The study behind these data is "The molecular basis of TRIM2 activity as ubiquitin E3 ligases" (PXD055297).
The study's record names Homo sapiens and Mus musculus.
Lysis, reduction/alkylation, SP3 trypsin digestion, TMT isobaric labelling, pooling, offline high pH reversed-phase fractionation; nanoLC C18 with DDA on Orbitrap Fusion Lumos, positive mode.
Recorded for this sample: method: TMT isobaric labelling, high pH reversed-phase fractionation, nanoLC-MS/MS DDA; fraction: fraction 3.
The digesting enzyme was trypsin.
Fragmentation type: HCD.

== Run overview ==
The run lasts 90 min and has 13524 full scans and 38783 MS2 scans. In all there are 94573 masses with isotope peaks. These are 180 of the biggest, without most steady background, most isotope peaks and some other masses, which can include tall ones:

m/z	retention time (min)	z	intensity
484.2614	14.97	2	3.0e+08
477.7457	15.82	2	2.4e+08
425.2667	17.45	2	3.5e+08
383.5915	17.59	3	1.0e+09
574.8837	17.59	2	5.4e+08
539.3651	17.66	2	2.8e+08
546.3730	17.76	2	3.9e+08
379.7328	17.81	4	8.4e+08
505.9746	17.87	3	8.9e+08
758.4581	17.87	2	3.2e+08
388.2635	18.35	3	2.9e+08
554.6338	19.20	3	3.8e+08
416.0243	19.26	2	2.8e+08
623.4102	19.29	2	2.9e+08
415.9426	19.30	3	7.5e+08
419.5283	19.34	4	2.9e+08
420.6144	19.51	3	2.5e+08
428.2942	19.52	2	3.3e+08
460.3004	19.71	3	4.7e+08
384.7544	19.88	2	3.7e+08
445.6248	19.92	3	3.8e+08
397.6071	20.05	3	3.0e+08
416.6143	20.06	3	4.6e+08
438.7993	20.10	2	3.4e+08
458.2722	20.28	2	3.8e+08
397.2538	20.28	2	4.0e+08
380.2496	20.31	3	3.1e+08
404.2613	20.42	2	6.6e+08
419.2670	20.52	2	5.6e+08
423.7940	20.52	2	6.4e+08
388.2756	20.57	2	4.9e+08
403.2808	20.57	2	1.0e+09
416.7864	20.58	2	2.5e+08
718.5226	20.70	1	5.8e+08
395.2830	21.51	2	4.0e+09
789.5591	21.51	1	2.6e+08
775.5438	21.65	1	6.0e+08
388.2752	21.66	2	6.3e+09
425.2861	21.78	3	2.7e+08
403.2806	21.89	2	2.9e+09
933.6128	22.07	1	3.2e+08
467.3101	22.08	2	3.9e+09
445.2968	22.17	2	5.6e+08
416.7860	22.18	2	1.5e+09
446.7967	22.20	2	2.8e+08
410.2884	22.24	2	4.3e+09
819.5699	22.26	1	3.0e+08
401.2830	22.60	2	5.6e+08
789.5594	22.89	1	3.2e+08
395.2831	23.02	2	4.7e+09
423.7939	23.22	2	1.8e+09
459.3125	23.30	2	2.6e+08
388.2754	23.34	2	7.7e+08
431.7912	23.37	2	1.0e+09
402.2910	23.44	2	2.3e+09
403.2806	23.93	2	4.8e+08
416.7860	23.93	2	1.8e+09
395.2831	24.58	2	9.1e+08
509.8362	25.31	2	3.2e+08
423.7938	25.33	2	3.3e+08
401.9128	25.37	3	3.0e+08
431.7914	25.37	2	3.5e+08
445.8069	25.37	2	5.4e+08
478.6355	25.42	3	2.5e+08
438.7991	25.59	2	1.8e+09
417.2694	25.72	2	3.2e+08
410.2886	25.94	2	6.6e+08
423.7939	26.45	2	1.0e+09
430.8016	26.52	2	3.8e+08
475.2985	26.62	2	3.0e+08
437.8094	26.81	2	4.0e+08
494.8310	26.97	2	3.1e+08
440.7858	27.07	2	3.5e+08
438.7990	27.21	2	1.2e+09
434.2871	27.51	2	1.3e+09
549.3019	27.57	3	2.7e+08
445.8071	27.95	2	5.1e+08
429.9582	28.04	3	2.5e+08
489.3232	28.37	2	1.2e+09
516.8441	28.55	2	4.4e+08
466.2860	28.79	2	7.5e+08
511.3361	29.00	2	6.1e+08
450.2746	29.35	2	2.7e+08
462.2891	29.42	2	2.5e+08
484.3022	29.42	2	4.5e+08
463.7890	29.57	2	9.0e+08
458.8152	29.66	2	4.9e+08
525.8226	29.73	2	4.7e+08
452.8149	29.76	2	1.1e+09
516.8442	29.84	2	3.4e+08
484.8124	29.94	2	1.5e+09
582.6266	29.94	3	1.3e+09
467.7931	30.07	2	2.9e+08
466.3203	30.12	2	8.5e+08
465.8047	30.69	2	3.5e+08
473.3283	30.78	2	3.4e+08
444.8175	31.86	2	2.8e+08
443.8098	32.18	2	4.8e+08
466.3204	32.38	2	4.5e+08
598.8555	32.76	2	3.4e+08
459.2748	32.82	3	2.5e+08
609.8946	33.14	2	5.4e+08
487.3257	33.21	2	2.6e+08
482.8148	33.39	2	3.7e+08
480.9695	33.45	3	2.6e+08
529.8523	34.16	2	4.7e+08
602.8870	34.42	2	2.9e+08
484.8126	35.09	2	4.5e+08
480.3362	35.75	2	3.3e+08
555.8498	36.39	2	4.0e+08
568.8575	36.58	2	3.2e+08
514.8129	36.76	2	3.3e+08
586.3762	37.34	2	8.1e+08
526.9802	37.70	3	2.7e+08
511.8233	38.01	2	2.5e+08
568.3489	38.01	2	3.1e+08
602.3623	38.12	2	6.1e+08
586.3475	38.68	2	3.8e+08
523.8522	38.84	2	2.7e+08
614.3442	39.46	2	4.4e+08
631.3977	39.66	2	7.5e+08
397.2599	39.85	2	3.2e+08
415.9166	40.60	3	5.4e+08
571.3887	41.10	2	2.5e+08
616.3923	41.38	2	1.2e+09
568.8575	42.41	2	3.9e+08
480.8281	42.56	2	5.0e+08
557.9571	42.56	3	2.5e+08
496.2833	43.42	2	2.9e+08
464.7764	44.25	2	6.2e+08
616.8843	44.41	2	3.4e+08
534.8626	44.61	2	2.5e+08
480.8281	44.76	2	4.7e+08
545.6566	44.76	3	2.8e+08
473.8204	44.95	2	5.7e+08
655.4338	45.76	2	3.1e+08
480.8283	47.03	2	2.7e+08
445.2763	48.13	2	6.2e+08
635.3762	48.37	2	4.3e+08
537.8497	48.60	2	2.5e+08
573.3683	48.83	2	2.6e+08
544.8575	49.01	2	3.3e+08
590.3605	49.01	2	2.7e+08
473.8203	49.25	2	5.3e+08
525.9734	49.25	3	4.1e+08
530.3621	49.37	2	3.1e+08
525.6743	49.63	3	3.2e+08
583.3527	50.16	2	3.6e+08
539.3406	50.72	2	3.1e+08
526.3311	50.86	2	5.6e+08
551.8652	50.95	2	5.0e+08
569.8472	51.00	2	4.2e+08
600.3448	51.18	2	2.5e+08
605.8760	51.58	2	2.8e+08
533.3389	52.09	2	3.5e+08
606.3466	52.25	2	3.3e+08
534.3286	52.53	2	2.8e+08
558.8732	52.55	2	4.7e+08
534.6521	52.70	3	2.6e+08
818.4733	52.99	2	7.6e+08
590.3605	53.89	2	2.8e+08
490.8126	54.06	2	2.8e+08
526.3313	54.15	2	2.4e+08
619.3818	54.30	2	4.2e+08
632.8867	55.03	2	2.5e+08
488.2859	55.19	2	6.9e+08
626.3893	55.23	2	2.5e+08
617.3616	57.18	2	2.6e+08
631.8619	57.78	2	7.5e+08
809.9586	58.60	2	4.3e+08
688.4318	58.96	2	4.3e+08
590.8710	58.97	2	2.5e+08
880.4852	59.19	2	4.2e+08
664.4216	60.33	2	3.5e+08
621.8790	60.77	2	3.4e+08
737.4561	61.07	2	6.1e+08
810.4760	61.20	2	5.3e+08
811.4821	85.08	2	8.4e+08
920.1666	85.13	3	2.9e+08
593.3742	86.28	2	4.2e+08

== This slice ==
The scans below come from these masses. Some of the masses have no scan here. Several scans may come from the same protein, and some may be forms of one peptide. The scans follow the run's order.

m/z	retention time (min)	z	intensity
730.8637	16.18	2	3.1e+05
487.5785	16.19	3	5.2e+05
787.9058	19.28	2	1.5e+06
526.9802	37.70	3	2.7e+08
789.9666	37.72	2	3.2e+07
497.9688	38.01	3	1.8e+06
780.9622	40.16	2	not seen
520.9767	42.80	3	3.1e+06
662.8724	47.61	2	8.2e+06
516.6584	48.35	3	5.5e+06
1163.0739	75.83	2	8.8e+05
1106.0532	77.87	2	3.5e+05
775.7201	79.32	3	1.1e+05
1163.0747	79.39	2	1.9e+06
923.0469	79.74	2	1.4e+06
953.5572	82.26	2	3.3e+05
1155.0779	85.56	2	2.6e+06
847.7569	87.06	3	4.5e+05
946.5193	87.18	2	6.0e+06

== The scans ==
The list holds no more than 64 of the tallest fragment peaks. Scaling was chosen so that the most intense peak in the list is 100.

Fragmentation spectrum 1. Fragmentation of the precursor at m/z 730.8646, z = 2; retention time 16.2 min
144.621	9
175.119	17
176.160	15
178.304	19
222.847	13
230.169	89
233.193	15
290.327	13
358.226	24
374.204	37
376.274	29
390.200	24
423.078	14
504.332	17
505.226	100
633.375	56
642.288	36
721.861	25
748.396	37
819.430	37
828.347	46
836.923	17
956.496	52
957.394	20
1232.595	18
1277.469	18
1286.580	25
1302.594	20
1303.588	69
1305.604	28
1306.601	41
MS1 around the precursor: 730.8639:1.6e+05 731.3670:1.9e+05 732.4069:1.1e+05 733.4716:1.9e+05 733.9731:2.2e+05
Candidate: [+229.1629]-C[+57.0215]DHADEQK[+229.1629] (0.99)
Source protein: CCHC-type zinc finger nucleic acid binding protein (Cnbp, P53996)
Assigned peaks:
144.621	9	unknown
175.119	17	unknown
176.160	15	unknown
178.304	19	unknown
222.847	13	unknown
230.169	89	intact tag
233.193	15	unknown
290.327	13	unknown
358.226	24	unknown
374.204	37	unknown
376.274	29	y1
390.200	24	b1
423.078	14	unknown
504.332	17	y2
505.226	100	b2
633.375	56	y3
642.288	36	b3
721.861	25	p-H2O²⁺
748.396	37	y4
819.430	37	unknown
828.347	46	b5
836.923	17	unknown
956.496	52	y6
957.394	20	b6
1232.595	18	unknown
1277.469	18	unknown
1286.580	25	unknown
1302.594	20	unknown
1303.588	69	unknown
1305.604	28	unknown
1306.601	41	unknown

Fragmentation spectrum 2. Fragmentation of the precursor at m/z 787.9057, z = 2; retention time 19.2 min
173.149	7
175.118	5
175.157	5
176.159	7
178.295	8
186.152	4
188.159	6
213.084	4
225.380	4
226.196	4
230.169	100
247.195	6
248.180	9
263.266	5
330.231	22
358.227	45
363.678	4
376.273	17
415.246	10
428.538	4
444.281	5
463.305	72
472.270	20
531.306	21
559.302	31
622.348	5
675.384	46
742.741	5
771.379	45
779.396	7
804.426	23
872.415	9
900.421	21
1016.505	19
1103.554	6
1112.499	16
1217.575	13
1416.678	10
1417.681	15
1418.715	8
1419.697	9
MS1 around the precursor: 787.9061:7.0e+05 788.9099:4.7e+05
Candidate: [+229.1629]-QGGSPDEPDSK[+229.1629] (0.99)
Source protein: A-kinase anchor protein 8-like (Akap8l, Q9R0L7)
Assigned peaks:
173.149	7	unknown
175.118	5	unknown
175.157	5	unknown
176.159	7	unknown
178.295	8	unknown
186.152	4	unknown
188.159	6	unknown
213.084	4	int. PD
225.380	4	unknown
226.196	4	unknown
230.169	100	intact tag
247.195	6	unknown
248.180	9	unknown
263.266	5	unknown
330.231	22	a1
358.227	45	b1
363.678	4	unknown
376.273	17	y1
415.246	10	b2
428.538	4	unknown
444.281	5	unknown
463.305	72	y2
472.270	20	b3
531.306	21	a4
559.302	31	b4
622.348	5	unknown
675.384	46	y4
742.741	5	unknown
771.379	45	b6
779.396	7	p-NH3²⁺
804.426	23	y5
872.415	9	unknown
900.421	21	b7
1016.505	19	y7
1103.554	6	unknown
1112.499	16	b9
1217.575	13	y10
1416.678	10	unknown
1417.681	15	unknown
1418.715	8	unknown
1419.697	9	unknown

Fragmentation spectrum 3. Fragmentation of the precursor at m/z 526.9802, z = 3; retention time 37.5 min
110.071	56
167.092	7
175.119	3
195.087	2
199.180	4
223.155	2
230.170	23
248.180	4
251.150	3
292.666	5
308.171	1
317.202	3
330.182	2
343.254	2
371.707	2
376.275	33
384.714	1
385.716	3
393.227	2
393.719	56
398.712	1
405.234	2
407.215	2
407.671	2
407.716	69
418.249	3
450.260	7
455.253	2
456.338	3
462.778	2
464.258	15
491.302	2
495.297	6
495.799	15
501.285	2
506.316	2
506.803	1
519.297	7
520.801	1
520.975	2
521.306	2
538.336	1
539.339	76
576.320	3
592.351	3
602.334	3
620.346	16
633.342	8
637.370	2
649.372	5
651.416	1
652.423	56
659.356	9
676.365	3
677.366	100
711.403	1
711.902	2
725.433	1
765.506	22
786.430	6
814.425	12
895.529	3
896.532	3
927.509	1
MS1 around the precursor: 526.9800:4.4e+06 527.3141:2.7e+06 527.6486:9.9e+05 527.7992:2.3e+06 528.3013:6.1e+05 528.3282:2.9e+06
Candidate: [+229.1629]-STTTGHLIYK[+229.1629] (0.99)
Source protein: Elongation factor 1-alpha 1 (Eef1a1, P10126) (or a close relative)
Assigned peaks:
110.071	56	immonium H
167.092	7	int. GH-CO
175.119	3	unknown
195.087	2	int. GH
199.180	4	unknown
223.155	2	int. HL-CO
230.170	23	intact tag
248.180	4	unknown
251.150	3	int. HL
292.666	5	unknown
308.171	1	int. GHL
317.202	3	b1
330.182	2	unknown
343.254	2	unknown
371.707	2	unknown
376.275	33	y1
384.714	1	unknown
385.716	3	unknown
393.227	2	unknown
393.719	56	unknown
398.712	1	b6-H2O²⁺
405.234	2	unknown
407.215	2	unknown
407.671	2	unknown
407.716	69	b6²⁺
418.249	3	b2
450.260	7	unknown
455.253	2	b7-H2O²⁺
456.338	3	unknown
462.778	2	unknown
464.258	15	b7²⁺
491.302	2	a3
495.297	6	unknown
495.799	15	unknown
501.285	2	b3-H2O
506.316	2	unknown
506.803	1	unknown
519.297	7	b3
520.801	1	b8²⁺
520.975	2	p-H2O³⁺
521.306	2	p-NH3³⁺
538.336	1	unknown
539.339	76	y2
576.320	3	unknown
592.351	3	a4
602.334	3	b9²⁺
620.346	16	b4
633.342	8	unknown
637.370	2	unknown
649.372	5	a5
651.416	1	unknown
652.423	56	y3
659.356	9	b5-H2O
676.365	3	unknown
677.366	100	b5
711.403	1	unknown
711.902	2	unknown
725.433	1	unknown
765.506	22	y4
786.430	6	a6
814.425	12	b6
895.529	3	unknown
896.532	3	unknown
927.509	1	b7

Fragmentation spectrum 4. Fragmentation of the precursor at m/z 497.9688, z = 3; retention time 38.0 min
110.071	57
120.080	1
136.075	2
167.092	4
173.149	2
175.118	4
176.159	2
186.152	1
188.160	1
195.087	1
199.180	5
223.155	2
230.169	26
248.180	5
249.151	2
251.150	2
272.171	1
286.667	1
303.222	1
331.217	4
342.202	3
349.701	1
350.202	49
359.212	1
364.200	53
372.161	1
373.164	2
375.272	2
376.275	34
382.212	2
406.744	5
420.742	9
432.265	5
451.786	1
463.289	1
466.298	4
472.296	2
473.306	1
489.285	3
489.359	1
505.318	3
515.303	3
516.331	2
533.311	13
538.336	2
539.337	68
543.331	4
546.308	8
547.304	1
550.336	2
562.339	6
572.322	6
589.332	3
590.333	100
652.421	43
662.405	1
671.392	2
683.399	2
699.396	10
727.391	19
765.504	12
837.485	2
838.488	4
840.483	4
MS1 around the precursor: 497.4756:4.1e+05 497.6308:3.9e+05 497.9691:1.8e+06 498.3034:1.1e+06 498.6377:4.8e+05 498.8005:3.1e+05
Compared with scan 3, the neutral mass is about 87.03 Da lighter. The peaks in common include scan 3's y1, y2, y3 and y4. Moved by the same mass: scan 3's b2 to 331.217 (b1 here), b3 to 432.265 (b2 here), b4 to 533.311 (b3 here), b5 to 590.333 (b4 here), b6 to 727.391 (b5 here).
Candidate: [+229.1629]-TTTGHLIYK[+229.1629] (0.99)
Source protein: Elongation factor 1-alpha 1 (Eef1a1, P10126) (or a close relative)
Assigned peaks:
110.071	57	immonium H
120.080	1	unknown
136.075	2	immonium Y
167.092	4	int. GH-CO
173.149	2	unknown
175.118	4	unknown
176.159	2	unknown
186.152	1	unknown
188.160	1	unknown
195.087	1	int. GH
199.180	5	unknown
223.155	2	int. HL-CO
230.169	26	intact tag
248.180	5	unknown
249.151	2	unknown
251.150	2	int. HL
272.171	1	unknown
286.667	1	unknown
303.222	1	a1
331.217	4	b1
342.202	3	unknown
349.701	1	unknown
350.202	49	unknown
359.212	1	unknown
364.200	53	b5²⁺
372.161	1	unknown
373.164	2	unknown
375.272	2	unknown
376.275	34	y1
382.212	2	unknown
406.744	5	unknown
420.742	9	b6²⁺
432.265	5	b2
451.786	1	y5²⁺
463.289	1	unknown
466.298	4	unknown
472.296	2	unknown
473.306	1	unknown
489.285	3	unknown
489.359	1	unknown
505.318	3	a3
515.303	3	b3-H2O
516.331	2	unknown
533.311	13	b3
538.336	2	unknown
539.337	68	y2
543.331	4	unknown
546.308	8	unknown
547.304	1	unknown
550.336	2	unknown
562.339	6	a4
572.322	6	b4-H2O
589.332	3	unknown
590.333	100	b4
652.421	43	y3
662.405	1	unknown
671.392	2	unknown
683.399	2	unknown
699.396	10	a5
727.391	19	b5
765.504	12	y4
837.485	2	unknown
838.488	4	unknown
840.483	4	b6

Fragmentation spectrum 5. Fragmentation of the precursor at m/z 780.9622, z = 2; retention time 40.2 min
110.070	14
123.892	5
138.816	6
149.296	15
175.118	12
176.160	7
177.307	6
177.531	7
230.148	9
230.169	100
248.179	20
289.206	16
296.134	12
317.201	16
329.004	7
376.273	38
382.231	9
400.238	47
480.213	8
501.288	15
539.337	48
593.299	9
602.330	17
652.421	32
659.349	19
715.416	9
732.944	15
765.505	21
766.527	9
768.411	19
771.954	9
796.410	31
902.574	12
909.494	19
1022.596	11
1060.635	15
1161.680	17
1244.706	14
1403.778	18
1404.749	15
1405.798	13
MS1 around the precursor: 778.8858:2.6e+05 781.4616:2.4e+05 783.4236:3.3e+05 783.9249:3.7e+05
Compared with scan 3, the neutral mass is about 18.01 Da lighter. Recurring here: scan 3's b1, y1, y2, y3 and y4. Shifted by that mass: that scan's b2 to 400.238, b3 to 501.288, b4 to 602.330, b5 to 659.349, b6 to 796.410.
Candidate: [+229.1629]-ST[-18.0106]TTGHLIYK[+229.1629] (0.85); alternatively none of these (0.15)
Source protein: Elongation factor 1-alpha 1 (Eef1a1, P10126) (or a close relative)
Assigned peaks:
110.070	14	immonium H
123.892	5	unknown
138.816	6	unknown
149.296	15	unknown
175.118	12	unknown
176.160	7	unknown
177.307	6	unknown
177.531	7	unknown
230.148	9	unknown
230.169	100	intact tag
248.179	20	unknown
289.206	16	a1
296.134	12	int. TGH
317.201	16	b1
329.004	7	unknown
376.273	38	y1
382.231	9	b2-H2O
400.238	47	b2
480.213	8	unknown
501.288	15	b3
539.337	48	y2
593.299	9	unknown
602.330	17	b4
652.421	32	y3
659.349	19	b5
715.416	9	unknown
732.944	15	unknown
765.505	21	y4
766.527	9	unknown
768.411	19	unknown
771.954	9	p-H2O²⁺
796.410	31	b6
902.574	12	y5
909.494	19	b7
1022.596	11	unknown
1060.635	15	y7
1161.680	17	y8
1244.706	14	y9
1403.778	18	unknown
1404.749	15	unknown
1405.798	13	unknown

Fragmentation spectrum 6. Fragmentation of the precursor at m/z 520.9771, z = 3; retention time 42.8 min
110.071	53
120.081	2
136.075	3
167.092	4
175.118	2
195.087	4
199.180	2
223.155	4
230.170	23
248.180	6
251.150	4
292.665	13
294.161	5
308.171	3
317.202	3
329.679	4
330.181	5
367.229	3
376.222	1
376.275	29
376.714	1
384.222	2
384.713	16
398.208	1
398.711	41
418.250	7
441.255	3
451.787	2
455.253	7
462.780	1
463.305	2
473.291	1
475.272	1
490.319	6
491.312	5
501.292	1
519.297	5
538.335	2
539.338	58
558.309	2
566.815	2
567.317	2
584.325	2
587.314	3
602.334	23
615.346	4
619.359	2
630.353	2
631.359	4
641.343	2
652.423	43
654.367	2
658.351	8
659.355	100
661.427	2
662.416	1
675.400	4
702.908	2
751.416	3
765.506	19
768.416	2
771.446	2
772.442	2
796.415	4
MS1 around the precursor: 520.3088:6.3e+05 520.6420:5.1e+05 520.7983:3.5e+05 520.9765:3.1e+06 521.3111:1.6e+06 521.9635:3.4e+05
The same neutral mass as scan 5, in a different charge state, but 3 min later. A modification may sit on another residue here, which would move the fragments between the two sites. The peaks in common include scan 5's b1, b4, b5, b6, y1, y2, y3 and y4.
Candidate: [+229.1629]-STTT[-18.0106]GHLIYK[+229.1629] (0.85); alternatively none of these (0.15)
Source protein: Elongation factor 1-alpha 1 (Eef1a1, P10126) (or a close relative)
Assigned peaks:
110.071	53	immonium H
120.081	2	unknown
136.075	3	immonium Y
167.092	4	int. GH-CO
175.118	2	unknown
195.087	4	int. GH
199.180	2	unknown
223.155	4	int. HL-CO
230.170	23	intact tag
248.180	6	unknown
251.150	4	int. HL
292.665	13	unknown
294.161	5	unknown
308.171	3	int. GHL
317.202	3	b1
329.679	4	unknown
330.181	5	unknown
367.229	3	unknown
376.222	1	unknown
376.275	29	y1
376.714	1	unknown
384.222	2	unknown
384.713	16	unknown
398.208	1	unknown
398.711	41	b6²⁺
418.250	7	b2
441.255	3	unknown
451.787	2	y5²⁺
455.253	7	b7²⁺
462.780	1	unknown
463.305	2	unknown
473.291	1	unknown
475.272	1	unknown
490.319	6	unknown
491.312	5	unknown
501.292	1	unknown
519.297	5	b3
538.335	2	unknown
539.338	58	y2
558.309	2	unknown
566.815	2	unknown
567.317	2	unknown
584.325	2	b4-H2O
587.314	3	unknown
602.334	23	b4
615.346	4	unknown
619.359	2	unknown
630.353	2	unknown
631.359	4	a5
641.343	2	b5-H2O
652.423	43	y3
654.367	2	unknown
658.351	8	unknown
659.355	100	b5
661.427	2	unknown
662.416	1	unknown
675.400	4	unknown
702.908	2	unknown
751.416	3	unknown
765.506	19	y4
768.416	2	a6
771.446	2	unknown
772.442	2	unknown
796.415	4	b6

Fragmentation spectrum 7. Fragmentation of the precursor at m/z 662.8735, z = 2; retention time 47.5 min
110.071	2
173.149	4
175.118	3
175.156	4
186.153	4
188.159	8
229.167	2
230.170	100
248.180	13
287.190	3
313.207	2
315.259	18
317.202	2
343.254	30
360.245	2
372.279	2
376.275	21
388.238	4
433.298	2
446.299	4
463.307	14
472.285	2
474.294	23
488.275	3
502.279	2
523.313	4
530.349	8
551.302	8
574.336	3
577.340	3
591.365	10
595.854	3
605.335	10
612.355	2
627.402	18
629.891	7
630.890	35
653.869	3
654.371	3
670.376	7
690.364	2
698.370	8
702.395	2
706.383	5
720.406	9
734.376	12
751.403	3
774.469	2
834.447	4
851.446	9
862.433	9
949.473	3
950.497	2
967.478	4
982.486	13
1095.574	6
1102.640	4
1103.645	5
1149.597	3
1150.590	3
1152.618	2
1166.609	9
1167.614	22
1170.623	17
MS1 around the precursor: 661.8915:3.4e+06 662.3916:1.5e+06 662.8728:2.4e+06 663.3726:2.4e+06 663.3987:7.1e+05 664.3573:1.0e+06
Candidate: [+229.1629]-LMMEQSK[+229.1629] (0.99)
Source protein: A-kinase anchor protein 8-like (Akap8l, Q9R0L7)
Assigned peaks:
110.071	2	unknown
173.149	4	unknown
175.118	3	unknown
175.156	4	unknown
186.153	4	unknown
188.159	8	unknown
229.167	2	unknown
230.170	100	intact tag
248.180	13	unknown
287.190	3	unknown
313.207	2	unknown
315.259	18	a1
317.202	2	unknown
343.254	30	b1
360.245	2	unknown
372.279	2	unknown
376.275	21	y1
388.238	4	unknown
433.298	2	unknown
446.299	4	a2
463.307	14	y2
472.285	2	unknown
474.294	23	b2
488.275	3	unknown
502.279	2	unknown
523.313	4	unknown
530.349	8	unknown
551.302	8	unknown
574.336	3	y3-NH3
577.340	3	a3
591.365	10	y3
595.854	3	unknown
605.335	10	b3
612.355	2	unknown
627.402	18	unknown
629.891	7	unknown
630.890	35	unknown
653.869	3	p-H2O²⁺
654.371	3	p-H2O²⁺+i
670.376	7	unknown
690.364	2	unknown
698.370	8	unknown
702.395	2	y4-H2O
706.383	5	a4
720.406	9	y4
734.376	12	b4
751.403	3	unknown
774.469	2	unknown
834.447	4	unknown
851.446	9	y5
862.433	9	b5
949.473	3	b6
950.497	2	unknown
967.478	4	unknown
982.486	13	y6
1095.574	6	unknown
1102.640	4	unknown
1103.645	5	unknown
1149.597	3	unknown
1150.590	3	unknown
1152.618	2	unknown
1166.609	9	unknown
1167.614	22	unknown
1170.623	17	unknown

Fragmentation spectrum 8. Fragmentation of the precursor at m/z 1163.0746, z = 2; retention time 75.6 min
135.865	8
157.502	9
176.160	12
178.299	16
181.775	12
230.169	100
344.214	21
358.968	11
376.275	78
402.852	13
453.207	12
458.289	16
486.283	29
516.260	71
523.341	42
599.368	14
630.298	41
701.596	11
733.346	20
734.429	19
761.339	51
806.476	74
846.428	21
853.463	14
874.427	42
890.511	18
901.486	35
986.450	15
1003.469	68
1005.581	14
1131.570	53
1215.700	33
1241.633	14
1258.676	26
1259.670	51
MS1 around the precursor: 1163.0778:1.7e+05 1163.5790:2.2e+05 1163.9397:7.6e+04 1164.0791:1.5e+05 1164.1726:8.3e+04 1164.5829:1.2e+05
Candidate: [+229.1629]-NGDNMLEPSANM[+15.9949]PWFK[+229.1629] (0.95)
Source protein: Elongation factor 1-alpha 1 (Eef1a1, P10126) (or a close relative)
Assigned peaks:
135.865	8	unknown
157.502	9	unknown
176.160	12	unknown
178.299	16	unknown
181.775	12	unknown
230.169	100	intact tag
344.214	21	b1
358.968	11	unknown
376.275	78	y1
402.852	13	unknown
453.207	12	unknown
458.289	16	unknown
486.283	29	unknown
516.260	71	b3
523.341	42	y2
599.368	14	unknown
630.298	41	b4
701.596	11	unknown
733.346	20	a5
734.429	19	unknown
761.339	51	b5
806.476	74	y4
846.428	21	a6
853.463	14	unknown
874.427	42	b6
890.511	18	unknown
901.486	35	unknown
986.450	15	b7-NH3
1003.469	68	b7
1005.581	14	unknown
1131.570	53	unknown
1215.700	33	unknown
1241.633	14	unknown
1258.676	26	y9-CH4SO
1259.670	51	unknown

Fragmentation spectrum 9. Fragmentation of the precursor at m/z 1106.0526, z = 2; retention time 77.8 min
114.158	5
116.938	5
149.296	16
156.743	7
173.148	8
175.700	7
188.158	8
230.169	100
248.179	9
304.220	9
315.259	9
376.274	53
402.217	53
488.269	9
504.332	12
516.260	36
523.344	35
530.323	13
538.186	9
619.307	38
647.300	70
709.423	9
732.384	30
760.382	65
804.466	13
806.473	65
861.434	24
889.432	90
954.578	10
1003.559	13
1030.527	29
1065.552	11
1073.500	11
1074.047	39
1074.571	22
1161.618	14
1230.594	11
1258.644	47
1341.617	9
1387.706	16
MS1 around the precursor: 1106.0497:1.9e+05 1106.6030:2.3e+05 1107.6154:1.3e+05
Against scan 8, this peptide measures about 114.04 Da lighter. Shared peaks include that scan's y1, y2 and y4. Shifted by that mass: scan 8's b3 to 402.217 (b2 here), b4 to 516.260 (b3 here), b5 to 647.300 (b4 here), b6 to 760.382 (b5 here), b7 to 889.432 (b6 here).
Candidate: [+229.1629]-GDNMLEPSANM[+15.9949]PWFK[+229.1629] (0.98)
Source protein: Elongation factor 1-alpha 1 (Eef1a1, P10126) (or a close relative)
Assigned peaks:
114.158	5	unknown
116.938	5	unknown
149.296	16	unknown
156.743	7	unknown
173.148	8	unknown
175.700	7	unknown
188.158	8	unknown
230.169	100	intact tag
248.179	9	unknown
304.220	9	unknown
315.259	9	unknown
376.274	53	y1
402.217	53	b2
488.269	9	a3
504.332	12	unknown
516.260	36	b3
523.344	35	y2
530.323	13	unknown
538.186	9	unknown
619.307	38	a4
647.300	70	b4
709.423	9	y3
732.384	30	a5
760.382	65	b5
804.466	13	unknown
806.473	65	y4
861.434	24	a6
889.432	90	b6
954.578	10	unknown
1003.559	13	y6-CH4SO
1030.527	29	unknown
1065.552	11	unknown
1073.500	11	b8
1074.047	39	p-CH4SO²⁺
1074.571	22	unknown
1161.618	14	y8-CH4SO
1230.594	11	unknown
1258.644	47	unknown
1341.617	9	b11-CH4SO
1387.706	16	unknown

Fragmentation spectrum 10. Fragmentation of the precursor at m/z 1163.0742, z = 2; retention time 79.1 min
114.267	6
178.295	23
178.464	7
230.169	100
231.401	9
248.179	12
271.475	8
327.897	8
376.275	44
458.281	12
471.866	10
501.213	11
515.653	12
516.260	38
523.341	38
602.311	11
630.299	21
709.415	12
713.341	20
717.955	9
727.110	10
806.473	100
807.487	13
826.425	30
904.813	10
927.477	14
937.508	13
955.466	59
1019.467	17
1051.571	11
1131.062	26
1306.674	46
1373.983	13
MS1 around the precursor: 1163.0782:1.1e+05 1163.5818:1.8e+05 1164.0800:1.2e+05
The same precursor as scan 8, but 3 min later. A modification may sit on another residue here, which would move the fragments between the two sites. The peaks in common include that scan's b3, b4, y1, y2 and y4.
Candidate: [+229.1629]-NGDNM[+15.9949]LEPSANMPWFK[+229.1629] (0.99)
Source protein: Elongation factor 1-alpha 1 (Eef1a1, P10126) (or a close relative)
Assigned peaks:
114.267	6	unknown
178.295	23	unknown
178.464	7	unknown
230.169	100	intact tag
231.401	9	unknown
248.179	12	unknown
271.475	8	unknown
327.897	8	unknown
376.275	44	y1
458.281	12	unknown
471.866	10	unknown
501.213	11	int. PSANM
515.653	12	unknown
516.260	38	b3
523.341	38	y2
602.311	11	a4
630.299	21	b4
709.415	12	y3
713.341	20	b5-CH4SO
717.955	9	unknown
727.110	10	unknown
806.473	100	y4
807.487	13	unknown
826.425	30	b6-CH4SO
904.813	10	unknown
927.477	14	unknown
937.508	13	y5
955.466	59	b7-CH4SO
1019.467	17	b7
1051.571	11	y6
1131.062	26	p-CH4SO²⁺
1306.674	46	y9
1373.983	13	unknown

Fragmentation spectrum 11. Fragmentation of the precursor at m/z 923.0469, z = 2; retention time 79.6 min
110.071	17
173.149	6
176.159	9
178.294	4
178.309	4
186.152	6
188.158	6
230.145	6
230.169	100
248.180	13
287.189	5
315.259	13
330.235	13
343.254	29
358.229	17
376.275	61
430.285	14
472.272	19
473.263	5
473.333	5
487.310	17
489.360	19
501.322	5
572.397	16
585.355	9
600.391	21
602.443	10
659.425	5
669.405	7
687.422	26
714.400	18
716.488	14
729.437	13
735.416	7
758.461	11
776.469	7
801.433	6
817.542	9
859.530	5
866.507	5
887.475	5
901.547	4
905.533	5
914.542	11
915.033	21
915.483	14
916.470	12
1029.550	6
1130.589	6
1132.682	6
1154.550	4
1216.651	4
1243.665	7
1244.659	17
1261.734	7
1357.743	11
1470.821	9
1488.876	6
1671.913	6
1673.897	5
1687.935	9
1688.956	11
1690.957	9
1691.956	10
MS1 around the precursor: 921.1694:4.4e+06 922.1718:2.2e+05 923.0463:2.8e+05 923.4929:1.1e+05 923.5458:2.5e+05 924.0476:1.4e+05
Candidate: [+229.1629]-QNLESNLTNLIK[+229.1629] (0.99)
Source protein: E3 ubiquitin-protein ligase Midline-1 (Mid1, O70583)
Assigned peaks:
110.071	17	unknown
173.149	6	unknown
176.159	9	unknown
178.294	4	unknown
178.309	4	unknown
186.152	6	unknown
188.158	6	unknown
230.145	6	unknown
230.169	100	intact tag
248.180	13	unknown
287.189	5	unknown
315.259	13	unknown
330.235	13	a1
343.254	29	unknown
358.229	17	b1
376.275	61	y1
430.285	14	unknown
472.272	19	b2
473.263	5	unknown
473.333	5	unknown
487.310	17	unknown
489.360	19	y2
501.322	5	unknown
572.397	16	unknown
585.355	9	b3
600.391	21	unknown
602.443	10	y3
659.425	5	unknown
669.405	7	unknown
687.422	26	y10²⁺
714.400	18	b4
716.488	14	y4
729.437	13	unknown
735.416	7	unknown
758.461	11	unknown
776.469	7	unknown
801.433	6	b5
817.542	9	y5
859.530	5	unknown
866.507	5	unknown
887.475	5	a6
901.547	4	unknown
905.533	5	unknown
914.542	11	p-NH3²⁺
915.033	21	unknown
915.483	14	b6
916.470	12	unknown
1029.550	6	unknown
1130.589	6	unknown
1132.682	6	unknown
1154.550	4	unknown
1216.651	4	unknown
1243.665	7	b9
1244.659	17	unknown
1261.734	7	unknown
1357.743	11	unknown
1470.821	9	y11-NH3
1488.876	6	unknown
1671.913	6	unknown
1673.897	5	unknown
1687.935	9	unknown
1688.956	11	unknown
1690.957	9	unknown
1691.956	10	unknown

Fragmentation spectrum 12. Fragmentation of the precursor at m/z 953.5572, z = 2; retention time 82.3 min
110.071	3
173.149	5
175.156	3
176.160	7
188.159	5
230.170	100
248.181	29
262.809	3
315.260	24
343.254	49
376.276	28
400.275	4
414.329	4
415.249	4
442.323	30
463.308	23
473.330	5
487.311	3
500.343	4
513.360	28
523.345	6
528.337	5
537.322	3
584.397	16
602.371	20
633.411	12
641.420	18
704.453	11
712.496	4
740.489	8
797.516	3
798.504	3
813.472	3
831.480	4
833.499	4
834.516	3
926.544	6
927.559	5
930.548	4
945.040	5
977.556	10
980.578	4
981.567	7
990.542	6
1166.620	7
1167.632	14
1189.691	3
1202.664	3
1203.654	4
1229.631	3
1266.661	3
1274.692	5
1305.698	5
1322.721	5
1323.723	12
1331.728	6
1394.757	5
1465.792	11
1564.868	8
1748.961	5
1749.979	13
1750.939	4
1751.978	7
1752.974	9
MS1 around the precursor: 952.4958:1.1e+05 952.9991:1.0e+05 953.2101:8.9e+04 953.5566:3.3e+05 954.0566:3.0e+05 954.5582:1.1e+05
Candidate: [+229.1629]-IVAAGVGEFEAGISK[+229.1629] (0.99)
Source protein: Elongation factor 1-alpha 1 (Eef1a1, P10126) (or a close relative)
Assigned peaks:
110.071	3	unknown
173.149	5	unknown
175.156	3	unknown
176.160	7	unknown
188.159	5	unknown
230.170	100	intact tag
248.181	29	unknown
262.809	3	unknown
315.260	24	a1
343.254	49	b1
376.276	28	y1
400.275	4	unknown
414.329	4	a2
415.249	4	unknown
442.323	30	b2
463.308	23	y2
473.330	5	unknown
487.311	3	unknown
500.343	4	unknown
513.360	28	b3
523.345	6	unknown
528.337	5	unknown
537.322	3	unknown
584.397	16	b4
602.371	20	unknown
633.411	12	y4
641.420	18	b5
704.453	11	y5
712.496	4	a6
740.489	8	b6
797.516	3	b7
798.504	3	unknown
813.472	3	unknown
831.480	4	unknown
833.499	4	y6
834.516	3	unknown
926.544	6	b8
927.559	5	unknown
930.548	4	unknown
945.040	5	p-NH3²⁺
977.556	10	unknown
980.578	4	unknown
981.567	7	unknown
990.542	6	unknown
1166.620	7	y9
1167.632	14	unknown
1189.691	3	unknown
1202.664	3	b10
1203.654	4	unknown
1229.631	3	unknown
1266.661	3	unknown
1274.692	5	unknown
1305.698	5	y11-NH3
1322.721	5	y11
1323.723	12	unknown
1331.728	6	unknown
1394.757	5	unknown
1465.792	11	unknown
1564.868	8	unknown
1748.961	5	unknown
1749.979	13	unknown
1750.939	4	unknown
1751.978	7	unknown
1752.974	9	unknown

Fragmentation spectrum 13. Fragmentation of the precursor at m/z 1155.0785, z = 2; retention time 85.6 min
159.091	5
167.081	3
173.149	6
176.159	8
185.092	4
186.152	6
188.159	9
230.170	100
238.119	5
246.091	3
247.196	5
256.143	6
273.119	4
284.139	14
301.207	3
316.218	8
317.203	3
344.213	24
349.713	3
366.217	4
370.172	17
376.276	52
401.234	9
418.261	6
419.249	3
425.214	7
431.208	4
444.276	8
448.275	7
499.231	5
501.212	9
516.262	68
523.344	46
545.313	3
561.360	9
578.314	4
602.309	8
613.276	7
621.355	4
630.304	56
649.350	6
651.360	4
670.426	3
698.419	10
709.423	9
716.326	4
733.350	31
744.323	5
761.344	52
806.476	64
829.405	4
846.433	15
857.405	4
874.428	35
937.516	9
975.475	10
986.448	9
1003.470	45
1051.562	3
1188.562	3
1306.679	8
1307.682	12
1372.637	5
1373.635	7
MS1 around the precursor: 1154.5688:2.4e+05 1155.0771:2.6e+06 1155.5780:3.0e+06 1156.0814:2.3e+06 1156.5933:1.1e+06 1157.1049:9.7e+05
Against scan 10, the neutral mass is about 15.99 Da lighter. Shared peaks include that scan's b4, y1, y2, y3, y4, y5, y6 and y9. Shifted by that mass: scan 10's b7 to 1003.470.
Candidate: [+229.1629]-NGDNMLEPSANMPWFK[+229.1629] (0.99)
Source protein: Elongation factor 1-alpha 1 (Eef1a1, P10126) (or a close relative)
Assigned peaks:
159.091	5	immonium W
167.081	3	int. PS-H2O
173.149	6	unknown
176.159	8	unknown
185.092	4	int. PS
186.152	6	unknown
188.159	9	unknown
230.170	100	intact tag
238.119	5	unknown
246.091	3	int. NM
247.196	5	unknown
256.143	6	int. PW-CO
273.119	4	int. SAN
284.139	14	int. PW
301.207	3	unknown
316.218	8	a1
317.203	3	unknown
344.213	24	b1
349.713	3	unknown
366.217	4	unknown
370.172	17	int. PSAN
376.276	52	y1
401.234	9	b2
418.261	6	unknown
419.249	3	unknown
425.214	7	unknown
431.208	4	int. PWF
444.276	8	unknown
448.275	7	unknown
499.231	5	b3-NH3
501.212	9	int. PSANM
516.262	68	b3
523.344	46	y2
545.313	3	unknown
561.360	9	unknown
578.314	4	unknown
602.309	8	a4
613.276	7	b4-NH3
621.355	4	unknown
630.304	56	b4
649.350	6	unknown
651.360	4	unknown
670.426	3	unknown
698.419	10	unknown
709.423	9	y3
716.326	4	unknown
733.350	31	a5
744.323	5	b5-NH3
761.344	52	b5
806.476	64	y4
829.405	4	unknown
846.433	15	a6
857.405	4	b6-NH3
874.428	35	b6
937.516	9	y5
975.475	10	a7
986.448	9	b7-NH3
1003.470	45	b7
1051.562	3	y6
1188.562	3	unknown
1306.679	8	y9
1307.682	12	y9+i
1372.637	5	b11
1373.635	7	b11+i

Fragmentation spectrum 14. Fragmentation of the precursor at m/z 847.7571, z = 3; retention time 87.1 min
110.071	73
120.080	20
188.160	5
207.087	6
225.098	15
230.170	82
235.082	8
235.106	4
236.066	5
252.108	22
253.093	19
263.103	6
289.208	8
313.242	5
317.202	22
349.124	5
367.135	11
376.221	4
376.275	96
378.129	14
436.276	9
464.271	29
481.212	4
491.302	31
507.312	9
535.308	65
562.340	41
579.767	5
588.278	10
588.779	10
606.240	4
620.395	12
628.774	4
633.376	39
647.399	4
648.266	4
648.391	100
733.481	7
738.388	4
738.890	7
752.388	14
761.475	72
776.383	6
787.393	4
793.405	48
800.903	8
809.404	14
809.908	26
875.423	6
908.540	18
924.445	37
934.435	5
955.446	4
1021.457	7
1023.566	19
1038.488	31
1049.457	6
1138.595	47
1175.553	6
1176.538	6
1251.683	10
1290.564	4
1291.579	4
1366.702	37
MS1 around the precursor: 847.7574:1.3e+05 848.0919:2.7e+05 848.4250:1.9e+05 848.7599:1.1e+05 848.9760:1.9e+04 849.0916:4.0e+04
Candidate: [+229.1629]-SFALLFDDIDHNMC[+57.0215]AADK[+229.1629] (0.99)
Source protein: Protein O-GlcNAcase (Oga, Q9EQQ9)
Assigned peaks:
110.071	73	immonium H
120.080	20	immonium F
188.160	5	unknown
207.087	6	unknown
225.098	15	int. DH-CO
230.170	82	intact tag
235.082	8	unknown
235.106	4	int. FD-CO
236.066	5	unknown
252.108	22	int. HN
253.093	19	int. DH
263.103	6	int. FD
289.208	8	a1
313.242	5	unknown
317.202	22	b1
349.124	5	unknown
367.135	11	int. DHN
376.221	4	unknown
376.275	96	y1
378.129	14	int. FDD
436.276	9	a2
464.271	29	b2
481.212	4	unknown
491.302	31	y2
507.312	9	a3
535.308	65	b3
562.340	41	y3
579.767	5	y8-NH3²⁺
588.278	10	y8²⁺
588.779	10	y8²⁺+i
606.240	4	unknown
620.395	12	a4
628.774	4	unknown
633.376	39	y4
647.399	4	unknown
648.266	4	unknown
648.391	100	b4
733.481	7	a5
738.388	4	unknown
738.890	7	unknown
752.388	14	b11²⁺
761.475	72	b5
776.383	6	y5-NH3
787.393	4	unknown
793.405	48	y5
800.903	8	b12-NH3²⁺
809.404	14	b12²⁺
809.908	26	b12²⁺+i
875.423	6	unknown
908.540	18	b6
924.445	37	y6
934.435	5	unknown
955.446	4	unknown
1021.457	7	y7-NH3
1023.566	19	b7
1038.488	31	y7
1049.457	6	unknown
1138.595	47	b8
1175.553	6	y8
1176.538	6	unknown
1251.683	10	b9
1290.564	4	y9
1291.579	4	unknown
1366.702	37	b10

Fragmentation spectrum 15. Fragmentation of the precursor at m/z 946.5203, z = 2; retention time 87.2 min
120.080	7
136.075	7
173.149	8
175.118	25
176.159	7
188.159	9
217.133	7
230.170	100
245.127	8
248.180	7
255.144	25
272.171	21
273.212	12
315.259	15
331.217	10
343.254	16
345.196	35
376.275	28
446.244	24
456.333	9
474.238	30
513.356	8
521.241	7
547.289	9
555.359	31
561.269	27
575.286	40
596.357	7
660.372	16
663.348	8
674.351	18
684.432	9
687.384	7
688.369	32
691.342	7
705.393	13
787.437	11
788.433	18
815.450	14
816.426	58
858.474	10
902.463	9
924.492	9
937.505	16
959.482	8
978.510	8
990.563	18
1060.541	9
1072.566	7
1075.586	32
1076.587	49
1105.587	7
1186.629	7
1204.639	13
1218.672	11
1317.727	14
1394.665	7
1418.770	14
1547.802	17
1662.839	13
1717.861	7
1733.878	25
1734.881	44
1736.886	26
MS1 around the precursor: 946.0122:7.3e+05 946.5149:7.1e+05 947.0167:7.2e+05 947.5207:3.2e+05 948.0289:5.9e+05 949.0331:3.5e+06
Candidate: [+229.1629]-TVEDLDGLIQQIYR (0.90)
Source protein: A-kinase anchor protein 8-like (Akap8l, Q9R0L7)
Assigned peaks:
120.080	7	unknown
136.075	7	immonium Y
173.149	8	unknown
175.118	25	y1
176.159	7	unknown
188.159	9	unknown
217.133	7	unknown
230.170	100	intact tag
245.127	8	unknown
248.180	7	unknown
255.144	25	unknown
272.171	21	unknown
273.212	12	unknown
315.259	15	unknown
331.217	10	b1
343.254	16	unknown
345.196	35	unknown
376.275	28	unknown
446.244	24	unknown
456.333	9	unknown
474.238	30	unknown
513.356	8	unknown
521.241	7	unknown
547.289	9	unknown
555.359	31	unknown
561.269	27	unknown
575.286	40	unknown
596.357	7	unknown
660.372	16	unknown
663.348	8	unknown
674.351	18	b4
684.432	9	unknown
687.384	7	unknown
688.369	32	unknown
691.342	7	unknown
705.393	13	unknown
787.437	11	b5
788.433	18	unknown
815.450	14	unknown
816.426	58	unknown
858.474	10	unknown
902.463	9	b6
924.492	9	unknown
937.505	16	p-H2O²⁺
959.482	8	b7
978.510	8	unknown
990.563	18	y8
1060.541	9	unknown
1072.566	7	b8
1075.586	32	unknown
1076.587	49	unknown
1105.587	7	y9
1186.629	7	unknown
1204.639	13	unknown
1218.672	11	y10
1317.727	14	unknown
1394.665	7	unknown
1418.770	14	unknown
1547.802	17	unknown
1662.839	13	unknown
1717.861	7	unknown
1733.878	25	unknown
1734.881	44	unknown
1736.886	26	unknown
Likely interfering peptide: [+229.1629]-DETLQPFFEGLLPR [z=2] - y2 272.171, b2 474.238, y5 555.359, b3 575.286, b4 688.369, b5 816.426, b7 1060.541, y9 1075.586

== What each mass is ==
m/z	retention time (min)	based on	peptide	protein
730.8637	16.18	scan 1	[+229.1629]-C[+57.0215]DHADEQK[+229.1629]	Cnbp
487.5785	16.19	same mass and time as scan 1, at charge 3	[+229.1629]-C[+57.0215]DHADEQK[+229.1629]	Cnbp
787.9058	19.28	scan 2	[+229.1629]-QGGSPDEPDSK[+229.1629]	Akap8l
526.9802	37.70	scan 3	[+229.1629]-STTTGHLIYK[+229.1629]	Eef1a1 (or a close relative)
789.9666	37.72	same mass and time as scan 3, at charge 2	[+229.1629]-STTTGHLIYK[+229.1629]	Eef1a1 (or a close relative)
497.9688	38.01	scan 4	[+229.1629]-TTTGHLIYK[+229.1629]	Eef1a1 (or a close relative)
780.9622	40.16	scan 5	[+229.1629]-ST[-18.0106]TTGHLIYK[+229.1629]	Eef1a1 (or a close relative)
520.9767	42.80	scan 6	[+229.1629]-STTT[-18.0106]GHLIYK[+229.1629]	Eef1a1 (or a close relative)
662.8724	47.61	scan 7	[+229.1629]-LMMEQSK[+229.1629]	Akap8l
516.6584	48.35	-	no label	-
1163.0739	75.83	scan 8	[+229.1629]-NGDNMLEPSANM[+15.9949]PWFK[+229.1629]	Eef1a1 (or a close relative)
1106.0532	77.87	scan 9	[+229.1629]-GDNMLEPSANM[+15.9949]PWFK[+229.1629]	Eef1a1 (or a close relative)
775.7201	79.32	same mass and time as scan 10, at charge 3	[+229.1629]-NGDNM[+15.9949]LEPSANMPWFK[+229.1629]	Eef1a1 (or a close relative)
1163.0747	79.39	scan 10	[+229.1629]-NGDNM[+15.9949]LEPSANMPWFK[+229.1629]	Eef1a1 (or a close relative)
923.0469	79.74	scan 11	[+229.1629]-QNLESNLTNLIK[+229.1629]	Mid1
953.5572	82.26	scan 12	[+229.1629]-IVAAGVGEFEAGISK[+229.1629]	Eef1a1 (or a close relative)
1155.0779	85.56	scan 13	[+229.1629]-NGDNMLEPSANMPWFK[+229.1629]	Eef1a1 (or a close relative)
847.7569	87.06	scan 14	[+229.1629]-SFALLFDDIDHNMC[+57.0215]AADK[+229.1629]	Oga
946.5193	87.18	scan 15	[+229.1629]-TVEDLDGLIQQIYR	Akap8l

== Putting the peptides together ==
- Scans 2, 7 and 15: 3 peptides of A-kinase anchor protein 8-like (Akap8l, Q9R0L7). These scans cover residues 281-291, 450-463 and 514-520 of its 642 residues.
- Scans 3, 4, 5, 6, 8, 9, 10, 12 and 13: 5 peptides of Elongation factor 1-alpha 1 (Eef1a1, P10126). These scans cover residues 21-30, 115-129 and 197-212 of its 462 residues. Each could also come from a close relative.